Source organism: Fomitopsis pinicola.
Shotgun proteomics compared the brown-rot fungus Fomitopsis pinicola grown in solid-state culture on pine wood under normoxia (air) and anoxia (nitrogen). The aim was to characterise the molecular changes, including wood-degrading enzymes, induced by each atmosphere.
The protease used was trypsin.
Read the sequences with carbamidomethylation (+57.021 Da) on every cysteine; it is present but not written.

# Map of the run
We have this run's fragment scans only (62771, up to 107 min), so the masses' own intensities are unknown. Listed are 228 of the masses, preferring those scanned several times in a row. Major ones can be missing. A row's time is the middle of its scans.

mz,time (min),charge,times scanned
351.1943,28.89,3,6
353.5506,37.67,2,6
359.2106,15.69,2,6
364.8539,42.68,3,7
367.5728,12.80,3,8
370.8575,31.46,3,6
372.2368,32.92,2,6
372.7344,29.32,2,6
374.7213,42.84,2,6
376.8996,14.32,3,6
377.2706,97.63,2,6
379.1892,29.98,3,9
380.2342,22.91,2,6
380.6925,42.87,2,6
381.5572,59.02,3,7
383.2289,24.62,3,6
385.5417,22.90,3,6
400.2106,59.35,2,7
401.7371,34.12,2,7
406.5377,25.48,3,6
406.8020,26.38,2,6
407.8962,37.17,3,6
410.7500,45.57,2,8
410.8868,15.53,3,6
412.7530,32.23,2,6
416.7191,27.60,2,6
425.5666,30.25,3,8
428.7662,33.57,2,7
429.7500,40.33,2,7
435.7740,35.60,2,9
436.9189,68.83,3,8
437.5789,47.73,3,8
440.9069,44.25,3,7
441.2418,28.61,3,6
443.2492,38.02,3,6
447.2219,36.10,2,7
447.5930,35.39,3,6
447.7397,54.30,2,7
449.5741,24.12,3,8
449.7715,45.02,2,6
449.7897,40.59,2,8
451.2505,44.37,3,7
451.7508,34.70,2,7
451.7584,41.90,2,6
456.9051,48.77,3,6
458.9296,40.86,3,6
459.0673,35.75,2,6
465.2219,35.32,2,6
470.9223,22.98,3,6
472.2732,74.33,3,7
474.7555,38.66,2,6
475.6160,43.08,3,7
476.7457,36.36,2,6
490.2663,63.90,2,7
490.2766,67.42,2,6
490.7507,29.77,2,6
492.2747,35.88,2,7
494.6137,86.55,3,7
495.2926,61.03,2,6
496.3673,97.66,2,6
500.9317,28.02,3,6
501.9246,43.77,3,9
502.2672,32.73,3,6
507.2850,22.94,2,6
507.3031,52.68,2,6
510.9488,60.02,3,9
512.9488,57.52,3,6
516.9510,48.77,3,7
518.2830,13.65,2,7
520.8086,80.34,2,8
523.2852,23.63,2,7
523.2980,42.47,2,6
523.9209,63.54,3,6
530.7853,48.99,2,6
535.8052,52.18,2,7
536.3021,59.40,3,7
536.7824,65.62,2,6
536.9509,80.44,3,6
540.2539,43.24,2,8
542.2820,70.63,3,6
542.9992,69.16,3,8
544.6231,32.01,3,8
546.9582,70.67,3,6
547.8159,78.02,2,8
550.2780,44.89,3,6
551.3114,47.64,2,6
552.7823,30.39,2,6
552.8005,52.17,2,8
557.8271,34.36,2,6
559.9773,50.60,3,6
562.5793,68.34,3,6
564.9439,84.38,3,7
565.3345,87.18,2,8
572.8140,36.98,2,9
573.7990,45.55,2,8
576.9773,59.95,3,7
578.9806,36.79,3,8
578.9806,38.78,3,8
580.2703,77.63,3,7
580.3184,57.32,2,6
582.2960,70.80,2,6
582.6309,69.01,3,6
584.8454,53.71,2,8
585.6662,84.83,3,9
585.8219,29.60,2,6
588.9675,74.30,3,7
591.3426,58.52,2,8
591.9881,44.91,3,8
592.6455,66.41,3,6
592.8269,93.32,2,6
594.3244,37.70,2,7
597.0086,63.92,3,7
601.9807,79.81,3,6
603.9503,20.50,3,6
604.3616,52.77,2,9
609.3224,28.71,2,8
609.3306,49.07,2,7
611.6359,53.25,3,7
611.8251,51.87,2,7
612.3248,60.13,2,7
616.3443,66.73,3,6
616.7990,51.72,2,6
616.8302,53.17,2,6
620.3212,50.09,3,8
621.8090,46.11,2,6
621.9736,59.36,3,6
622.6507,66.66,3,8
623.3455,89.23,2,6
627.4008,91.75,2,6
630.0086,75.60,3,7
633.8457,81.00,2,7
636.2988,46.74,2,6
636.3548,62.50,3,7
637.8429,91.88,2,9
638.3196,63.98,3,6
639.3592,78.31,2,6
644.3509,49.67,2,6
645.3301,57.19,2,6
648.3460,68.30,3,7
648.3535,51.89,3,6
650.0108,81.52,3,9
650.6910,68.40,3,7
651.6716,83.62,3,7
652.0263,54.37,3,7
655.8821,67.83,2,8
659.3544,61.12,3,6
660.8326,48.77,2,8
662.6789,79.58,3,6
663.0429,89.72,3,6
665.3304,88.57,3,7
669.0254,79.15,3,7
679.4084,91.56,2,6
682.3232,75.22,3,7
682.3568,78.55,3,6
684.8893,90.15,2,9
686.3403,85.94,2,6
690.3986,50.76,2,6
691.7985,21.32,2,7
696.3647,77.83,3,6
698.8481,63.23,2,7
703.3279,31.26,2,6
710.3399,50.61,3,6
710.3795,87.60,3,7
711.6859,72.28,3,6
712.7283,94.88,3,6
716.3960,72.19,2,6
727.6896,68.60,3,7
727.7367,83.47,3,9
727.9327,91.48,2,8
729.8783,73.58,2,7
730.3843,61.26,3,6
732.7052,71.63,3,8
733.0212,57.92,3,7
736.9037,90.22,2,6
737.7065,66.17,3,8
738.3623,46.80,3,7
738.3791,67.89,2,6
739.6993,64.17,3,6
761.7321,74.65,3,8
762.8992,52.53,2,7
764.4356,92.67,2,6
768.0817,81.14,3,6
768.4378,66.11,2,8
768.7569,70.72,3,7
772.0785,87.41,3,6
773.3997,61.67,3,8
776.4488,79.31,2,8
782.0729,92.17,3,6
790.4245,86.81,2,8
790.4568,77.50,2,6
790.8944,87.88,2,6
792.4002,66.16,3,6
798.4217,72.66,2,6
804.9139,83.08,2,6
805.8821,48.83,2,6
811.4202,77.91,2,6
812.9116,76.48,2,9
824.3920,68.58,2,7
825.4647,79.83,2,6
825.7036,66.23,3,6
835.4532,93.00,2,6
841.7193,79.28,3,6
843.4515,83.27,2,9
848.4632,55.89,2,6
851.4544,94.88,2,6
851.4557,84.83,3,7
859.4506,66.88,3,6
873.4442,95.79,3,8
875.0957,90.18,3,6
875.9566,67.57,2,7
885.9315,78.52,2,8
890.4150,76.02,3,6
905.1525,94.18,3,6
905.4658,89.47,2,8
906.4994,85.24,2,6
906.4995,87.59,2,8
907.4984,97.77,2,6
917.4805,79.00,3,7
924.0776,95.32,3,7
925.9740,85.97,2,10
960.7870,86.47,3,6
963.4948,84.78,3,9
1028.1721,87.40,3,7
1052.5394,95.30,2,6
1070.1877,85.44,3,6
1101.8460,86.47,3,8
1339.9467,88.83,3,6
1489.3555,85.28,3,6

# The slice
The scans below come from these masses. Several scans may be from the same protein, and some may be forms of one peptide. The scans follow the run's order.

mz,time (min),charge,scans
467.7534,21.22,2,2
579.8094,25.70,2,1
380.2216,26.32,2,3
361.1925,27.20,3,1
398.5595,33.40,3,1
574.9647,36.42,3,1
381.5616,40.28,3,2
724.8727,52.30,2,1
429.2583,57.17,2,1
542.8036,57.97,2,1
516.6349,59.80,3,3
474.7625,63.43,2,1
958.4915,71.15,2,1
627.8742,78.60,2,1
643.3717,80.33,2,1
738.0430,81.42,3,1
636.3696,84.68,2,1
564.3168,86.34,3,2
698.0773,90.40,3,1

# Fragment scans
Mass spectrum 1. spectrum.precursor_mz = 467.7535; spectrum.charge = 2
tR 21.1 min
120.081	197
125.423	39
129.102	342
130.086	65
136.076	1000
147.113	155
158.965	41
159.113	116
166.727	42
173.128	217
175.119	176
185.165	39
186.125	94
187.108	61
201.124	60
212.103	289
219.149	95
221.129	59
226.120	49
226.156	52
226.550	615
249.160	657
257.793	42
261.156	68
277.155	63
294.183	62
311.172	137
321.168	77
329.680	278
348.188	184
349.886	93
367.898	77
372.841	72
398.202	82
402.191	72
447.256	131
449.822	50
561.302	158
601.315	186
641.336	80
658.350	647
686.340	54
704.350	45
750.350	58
Putative IDs:
  LYPNVSNK - very high, 99%
Fragment annotation:
m/z 147.113: y1
m/z 261.156: y2
m/z 348.188: y3
m/z 447.256: y4
m/z 561.302: y5
m/z 658.350: y6
m/z 329.680: y6^2+
m/z 277.155: b2
m/z 129.102: y1-H2O
m/z 130.086: y1-NH3
m/z 321.168: y6-NH3^2+
m/z 249.160: a2
m/z 159.113: internal VS-CO
m/z 187.108: internal VS
m/z 212.103: internal PN
m/z 311.172: internal PNV
m/z 398.202: internal PNVS
m/z 136.076: immonium Y

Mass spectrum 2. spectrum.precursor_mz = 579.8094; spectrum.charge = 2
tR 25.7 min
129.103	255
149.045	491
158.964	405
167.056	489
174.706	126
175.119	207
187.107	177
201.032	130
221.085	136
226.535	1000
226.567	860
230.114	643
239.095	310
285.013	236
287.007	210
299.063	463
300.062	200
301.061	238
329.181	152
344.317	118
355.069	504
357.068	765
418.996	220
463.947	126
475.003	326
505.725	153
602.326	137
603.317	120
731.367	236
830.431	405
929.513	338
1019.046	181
Putative IDs:
  TQVVEGAGEIR - very high, 99%
Fragment annotation:
m/z 175.119: y1
m/z 602.326: y6
m/z 731.367: y7
m/z 830.431: y8
m/z 929.513: y9
m/z 230.114: b2
m/z 329.181: b3

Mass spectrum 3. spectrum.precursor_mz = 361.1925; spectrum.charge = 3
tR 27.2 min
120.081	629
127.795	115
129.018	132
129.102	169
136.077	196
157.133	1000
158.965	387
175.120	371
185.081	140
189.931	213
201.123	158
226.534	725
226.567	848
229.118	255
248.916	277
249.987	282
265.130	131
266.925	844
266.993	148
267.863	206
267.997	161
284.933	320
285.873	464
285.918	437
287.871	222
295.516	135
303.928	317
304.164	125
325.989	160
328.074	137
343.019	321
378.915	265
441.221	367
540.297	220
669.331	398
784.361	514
Putative IDs:
  AILDEVHER - very high, 99%
Fragment annotation:
m/z 175.120: y1
m/z 304.164: y2
m/z 441.221: y3
m/z 540.297: y4
m/z 669.331: y5
m/z 784.361: y6
m/z 157.133: a2

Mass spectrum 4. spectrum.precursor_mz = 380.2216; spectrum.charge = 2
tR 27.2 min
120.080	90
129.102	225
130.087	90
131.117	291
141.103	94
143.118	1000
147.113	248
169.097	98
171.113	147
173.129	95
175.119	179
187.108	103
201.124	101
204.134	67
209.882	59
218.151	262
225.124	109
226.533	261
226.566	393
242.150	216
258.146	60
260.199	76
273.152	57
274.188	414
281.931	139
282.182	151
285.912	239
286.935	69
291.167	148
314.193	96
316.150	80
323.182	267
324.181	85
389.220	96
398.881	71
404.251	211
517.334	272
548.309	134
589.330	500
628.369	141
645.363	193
Putative IDs:
  AVSLDVR - low, 60%
Fragment annotation:
m/z 175.119: y1
m/z 274.188: y2
m/z 389.220: y3
m/z 589.330: y5
m/z 171.113: b2
m/z 258.146: b3
m/z 143.118: a2
m/z 316.150: internal SLD

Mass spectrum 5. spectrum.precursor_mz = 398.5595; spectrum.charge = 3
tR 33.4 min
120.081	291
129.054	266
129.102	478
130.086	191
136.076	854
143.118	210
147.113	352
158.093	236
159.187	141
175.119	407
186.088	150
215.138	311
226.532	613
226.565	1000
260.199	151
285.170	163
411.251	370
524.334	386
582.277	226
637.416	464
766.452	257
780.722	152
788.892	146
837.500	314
Putative IDs:
  IENAELLHVR - very high, 99%
Fragment annotation:
m/z 175.119: y1
m/z 411.251: y3
m/z 524.334: y4
m/z 637.416: y5
m/z 766.452: y6
m/z 837.500: y7
m/z 158.093: y1-NH3
m/z 215.138: a2

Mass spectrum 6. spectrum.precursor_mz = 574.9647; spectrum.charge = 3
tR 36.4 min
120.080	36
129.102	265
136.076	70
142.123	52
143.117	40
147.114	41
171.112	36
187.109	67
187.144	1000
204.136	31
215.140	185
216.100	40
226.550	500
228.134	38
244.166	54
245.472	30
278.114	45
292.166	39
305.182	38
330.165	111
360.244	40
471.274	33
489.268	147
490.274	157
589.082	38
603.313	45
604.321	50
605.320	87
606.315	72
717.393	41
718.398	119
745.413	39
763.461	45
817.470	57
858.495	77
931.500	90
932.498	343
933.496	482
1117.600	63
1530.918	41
Putative IDs:
  ITNYNPEQSLYRPK - high, 90%
Fragment annotation:
m/z 147.114: y1
m/z 244.166: y2
m/z 763.461: y6
m/z 1117.600: y9
m/z 215.140: b2
m/z 129.102: y1-H2O
m/z 187.144: a2
m/z 136.076: immonium Y

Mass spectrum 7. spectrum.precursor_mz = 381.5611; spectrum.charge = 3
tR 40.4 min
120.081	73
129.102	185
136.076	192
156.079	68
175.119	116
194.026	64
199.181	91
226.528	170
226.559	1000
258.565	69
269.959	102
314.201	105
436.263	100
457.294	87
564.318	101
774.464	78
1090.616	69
Putative IDs:
  TGLPFAVKPGR - very high, 99%
Fragment annotation:
m/z 175.119: y1
m/z 314.201: y6^2+
m/z 774.464: y7
m/z 436.263: y8^2+
m/z 120.081: immonium F

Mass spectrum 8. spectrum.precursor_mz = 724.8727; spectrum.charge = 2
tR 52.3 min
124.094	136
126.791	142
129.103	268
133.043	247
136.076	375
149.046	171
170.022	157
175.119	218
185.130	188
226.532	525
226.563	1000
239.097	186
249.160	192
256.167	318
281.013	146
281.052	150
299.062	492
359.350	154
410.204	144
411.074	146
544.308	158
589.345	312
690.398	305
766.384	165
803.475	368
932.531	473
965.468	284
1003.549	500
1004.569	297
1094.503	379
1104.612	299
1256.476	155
Putative IDs:
  LAAVEAQLEGEYR - very high, 99%
Fragment annotation:
m/z 175.119: y1
m/z 766.384: y6
m/z 965.468: y8
m/z 1094.503: y9
m/z 185.130: b2
m/z 256.167: b3
m/z 136.076: immonium Y

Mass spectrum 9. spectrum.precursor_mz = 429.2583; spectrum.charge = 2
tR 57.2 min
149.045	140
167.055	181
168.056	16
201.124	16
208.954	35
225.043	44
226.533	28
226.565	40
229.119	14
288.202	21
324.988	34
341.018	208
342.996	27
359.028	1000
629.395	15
Putative IDs:
  VELIDLR - high, 85%
Fragment annotation:
m/z 288.202: y2
m/z 629.395: y5
m/z 229.119: b2
m/z 201.124: a2

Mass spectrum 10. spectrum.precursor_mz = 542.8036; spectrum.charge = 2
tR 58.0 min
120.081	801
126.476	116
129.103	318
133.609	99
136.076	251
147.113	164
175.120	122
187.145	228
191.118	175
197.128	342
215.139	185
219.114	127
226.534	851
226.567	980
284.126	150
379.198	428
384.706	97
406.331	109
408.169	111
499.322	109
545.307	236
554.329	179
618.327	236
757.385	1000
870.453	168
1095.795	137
Putative IDs:
  LTLPDLQER - very high, 99%
Fragment annotation:
m/z 175.120: y1
m/z 545.307: y4
m/z 757.385: y6
m/z 379.198: y6^2+
m/z 215.139: b2
m/z 197.128: b2-H2O
m/z 187.145: a2

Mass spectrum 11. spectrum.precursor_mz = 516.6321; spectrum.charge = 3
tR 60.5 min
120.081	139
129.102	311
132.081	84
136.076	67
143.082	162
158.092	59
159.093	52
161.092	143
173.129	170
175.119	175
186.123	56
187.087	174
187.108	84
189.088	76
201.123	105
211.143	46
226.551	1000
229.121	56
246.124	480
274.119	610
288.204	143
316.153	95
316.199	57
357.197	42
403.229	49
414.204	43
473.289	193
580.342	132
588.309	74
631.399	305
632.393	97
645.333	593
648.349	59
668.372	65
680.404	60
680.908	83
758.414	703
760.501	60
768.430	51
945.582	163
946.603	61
Putative IDs:
  STSLDVSVKPIVFR - high, 90%
Fragment annotation:
m/z 175.119: y1
m/z 631.399: y5
m/z 316.199: y5^2+
m/z 945.582: y8
m/z 473.289: y8^2+
m/z 580.342: y10^2+
m/z 680.404: y12^2+
m/z 189.088: b2
m/z 158.092: y1-NH3
m/z 161.092: a2
m/z 316.153: internal SLD
m/z 120.081: immonium F
m/z 680.908: y12^2+ M+1

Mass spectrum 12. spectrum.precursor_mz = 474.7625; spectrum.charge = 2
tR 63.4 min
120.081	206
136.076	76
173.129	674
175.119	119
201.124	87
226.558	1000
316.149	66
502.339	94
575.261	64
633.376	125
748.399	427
Putative IDs:
  SLDMLTLR - very high, 99%
Fragment annotation:
m/z 175.119: y1
m/z 502.339: y4
m/z 633.376: y5
m/z 748.399: y6
m/z 201.124: b2
m/z 316.149: b3
m/z 173.129: a2

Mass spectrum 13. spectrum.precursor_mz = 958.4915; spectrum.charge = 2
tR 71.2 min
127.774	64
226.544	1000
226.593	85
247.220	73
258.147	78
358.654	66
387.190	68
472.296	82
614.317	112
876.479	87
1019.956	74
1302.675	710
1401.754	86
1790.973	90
Putative IDs:
  SAVEQVPVDDYQLPLSR - high, 90%
Fragment annotation:
m/z 472.296: y4
m/z 1302.675: y11
m/z 1401.754: y12
m/z 258.147: b3
m/z 387.190: b4
m/z 614.317: b6

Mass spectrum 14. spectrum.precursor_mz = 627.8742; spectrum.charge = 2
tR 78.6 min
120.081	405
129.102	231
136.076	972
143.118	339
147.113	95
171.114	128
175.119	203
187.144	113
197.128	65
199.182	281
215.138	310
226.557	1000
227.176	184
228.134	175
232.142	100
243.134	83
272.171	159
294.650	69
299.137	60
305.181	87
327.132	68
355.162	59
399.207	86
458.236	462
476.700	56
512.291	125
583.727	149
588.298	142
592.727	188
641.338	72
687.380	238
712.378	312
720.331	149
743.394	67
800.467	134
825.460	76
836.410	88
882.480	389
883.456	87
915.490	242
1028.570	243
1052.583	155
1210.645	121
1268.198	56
Putative IDs:
  LLIDLSQSIPR - very high, 99%
Fragment annotation:
m/z 175.119: y1
m/z 272.171: y2
m/z 687.380: y6
m/z 800.467: y7
m/z 915.490: y8
m/z 1028.570: y9
m/z 227.176: b2
m/z 199.182: a2

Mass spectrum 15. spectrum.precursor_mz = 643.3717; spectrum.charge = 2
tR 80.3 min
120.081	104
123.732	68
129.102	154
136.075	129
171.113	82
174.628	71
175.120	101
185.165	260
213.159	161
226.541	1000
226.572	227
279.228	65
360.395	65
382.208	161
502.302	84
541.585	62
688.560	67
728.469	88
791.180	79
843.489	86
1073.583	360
Putative IDs:
  VLTEDLLEVVR - very high, 99%
Fragment annotation:
m/z 175.120: y1
m/z 502.302: y4
m/z 728.469: y6
m/z 843.489: y7
m/z 1073.583: y9
m/z 213.159: b2
m/z 185.165: a2

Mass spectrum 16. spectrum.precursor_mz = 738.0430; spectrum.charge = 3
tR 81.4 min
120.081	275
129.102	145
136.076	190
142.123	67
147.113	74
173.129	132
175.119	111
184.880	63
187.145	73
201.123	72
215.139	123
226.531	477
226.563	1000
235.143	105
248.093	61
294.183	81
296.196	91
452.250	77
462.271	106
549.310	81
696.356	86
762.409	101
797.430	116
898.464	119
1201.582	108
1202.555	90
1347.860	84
Putative IDs:
  LGSLDLRDDSELTTFSPAFK - high, 90%
Fragment annotation:
m/z 147.113: y1
m/z 294.183: y2
m/z 462.271: y4
m/z 549.310: y5
m/z 797.430: y7
m/z 898.464: y8
m/z 1201.582: b11
m/z 129.102: y1-H2O
m/z 120.081: immonium F

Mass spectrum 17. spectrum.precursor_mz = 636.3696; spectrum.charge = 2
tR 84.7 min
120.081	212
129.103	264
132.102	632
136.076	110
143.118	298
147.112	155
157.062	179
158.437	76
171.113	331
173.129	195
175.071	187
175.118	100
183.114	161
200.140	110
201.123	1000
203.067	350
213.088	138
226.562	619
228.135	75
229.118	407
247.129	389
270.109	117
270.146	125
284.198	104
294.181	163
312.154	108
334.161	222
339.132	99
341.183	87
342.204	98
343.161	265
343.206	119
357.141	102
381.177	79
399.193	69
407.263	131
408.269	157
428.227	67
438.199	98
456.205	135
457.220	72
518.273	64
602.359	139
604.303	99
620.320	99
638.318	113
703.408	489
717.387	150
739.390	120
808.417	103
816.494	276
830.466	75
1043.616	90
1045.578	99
Putative IDs:
  DINLITTIVNR - very high, 99%
Fragment annotation:
m/z 175.118: y1
m/z 602.359: y5
m/z 703.408: y6
m/z 816.494: y7
m/z 1043.616: y9
m/z 229.118: b2
m/z 343.161: b3
m/z 343.206: y6-H2O^2+
m/z 201.123: a2

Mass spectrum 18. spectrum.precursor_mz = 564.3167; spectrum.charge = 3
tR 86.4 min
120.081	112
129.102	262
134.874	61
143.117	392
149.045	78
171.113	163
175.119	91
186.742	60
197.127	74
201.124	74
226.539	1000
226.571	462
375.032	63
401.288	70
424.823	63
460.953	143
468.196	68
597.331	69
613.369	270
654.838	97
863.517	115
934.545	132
Putative IDs:
  GLVIDCVAHIPDLLR - very high, 98%
Fragment annotation:
m/z 175.119: y1
m/z 401.288: y3
m/z 613.369: y5
m/z 863.517: y7
m/z 934.545: y8
m/z 597.331: y10^2+
m/z 654.838: y11^2+
m/z 171.113: b2
m/z 143.117: a2

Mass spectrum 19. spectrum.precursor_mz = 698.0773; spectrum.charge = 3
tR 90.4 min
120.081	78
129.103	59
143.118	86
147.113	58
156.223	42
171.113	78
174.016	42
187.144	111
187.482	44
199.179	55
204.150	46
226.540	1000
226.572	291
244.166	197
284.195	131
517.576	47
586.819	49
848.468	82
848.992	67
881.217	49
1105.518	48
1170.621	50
Putative IDs:
  GLLLASIRDPNPVIFLEPK - high, 90%
Fragment annotation:
m/z 147.113: y1
m/z 244.166: y2
m/z 848.468: y15^2+
m/z 171.113: b2
m/z 284.195: b3
m/z 129.103: y1-H2O
m/z 143.118: a2
m/z 120.081: immonium F

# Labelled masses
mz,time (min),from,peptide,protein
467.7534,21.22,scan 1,LYPNVSNK,Aldo/keto reductase (A0A165M075)
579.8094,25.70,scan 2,TQVVEGAGEIR,Vacuolar protein sorting-associated protein 13 (S8FSZ5)
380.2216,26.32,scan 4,AVSLDVR (uncertain),"Vacuolar protein sorting-associated protein 13 (S8FSZ5), if the peptide is right"
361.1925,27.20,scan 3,AILDEVHER,Vacuolar protein sorting-associated protein 13 (S8FSZ5)
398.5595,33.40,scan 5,IENAELLHVR,Vacuolar protein sorting-associated protein 13 (S8FSZ5)
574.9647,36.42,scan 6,ITNYNPEQSLYRPK,Vacuolar protein sorting-associated protein 13 (S8FSZ5)
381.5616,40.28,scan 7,TGLPFAVKPGR,Vacuolar protein sorting-associated protein 13 (S8FSZ5)
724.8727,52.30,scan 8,LAAVEAQLEGEYR,ABC transporter domain-containing protein (S8DWH0)
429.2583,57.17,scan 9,VELIDLR,3-methyl-2-oxobutanoate dehydrogenase (2-methylpropanoyl-transferring) (S8DW27)
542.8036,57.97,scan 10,LTLPDLQER,Vacuolar protein sorting-associated protein 13 (S8FSZ5)
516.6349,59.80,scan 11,STSLDVSVKPIVFR,Vacuolar protein sorting-associated protein 13 (S8FSZ5)
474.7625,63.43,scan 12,SLDMLTLR,Vacuolar protein sorting-associated protein 13 (S8FSZ5)
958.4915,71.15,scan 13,SAVEQVPVDDYQLPLSR,3-methyl-2-oxobutanoate dehydrogenase (2-methylpropanoyl-transferring) (S8DW27)
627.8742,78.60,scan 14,LLIDLSQSIPR,Vacuolar protein sorting-associated protein 13 (S8FSZ5)
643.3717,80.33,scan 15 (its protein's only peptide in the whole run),VLTEDLLEVVR,K Homology domain-containing protein (A0A165R8S6) (rests on one peptide)
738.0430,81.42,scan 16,LGSLDLRDDSELTTFSPAFK,Vacuolar protein sorting-associated protein 13 (S8FSZ5)
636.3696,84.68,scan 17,DINLITTIVNR,Vacuolar protein sorting-associated protein 13 (S8FSZ5)
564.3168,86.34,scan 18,GLVIDCVAHIPDLLR,Methyltransferase domain-containing protein (S8FKI8)
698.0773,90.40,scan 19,GLLLASIRDPNPVIFLEPK,3-methyl-2-oxobutanoate dehydrogenase (2-methylpropanoyl-transferring) (S8DW27)

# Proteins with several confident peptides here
- Scans 2, 3, 5, 6, 7, 10, 11, 12, 14, 16 and 17: 11 peptides of Vacuolar protein sorting-associated protein 13 (FOMPIDRAFT_1113832, S8FSZ5, Fomitopsis schrenkii). These scans cover residues 119-128, 341-349, 582-592, 1127-1146, 1249-1256, 1345-1355, 1645-1658, 1663-1673, 2215-2225, 2530-2543 and 2797-2805 of its 3135 residues. Scan 4 may belong here too.
- Scans 9, 13 and 19: 3 peptides of 3-methyl-2-oxobutanoate dehydrogenase (2-methylpropanoyl-transferring) (FOMPIDRAFT_1025241, S8DW27, Fomitopsis schrenkii). These scans cover residues 236-254, 259-275 and 324-330 of its 417 residues.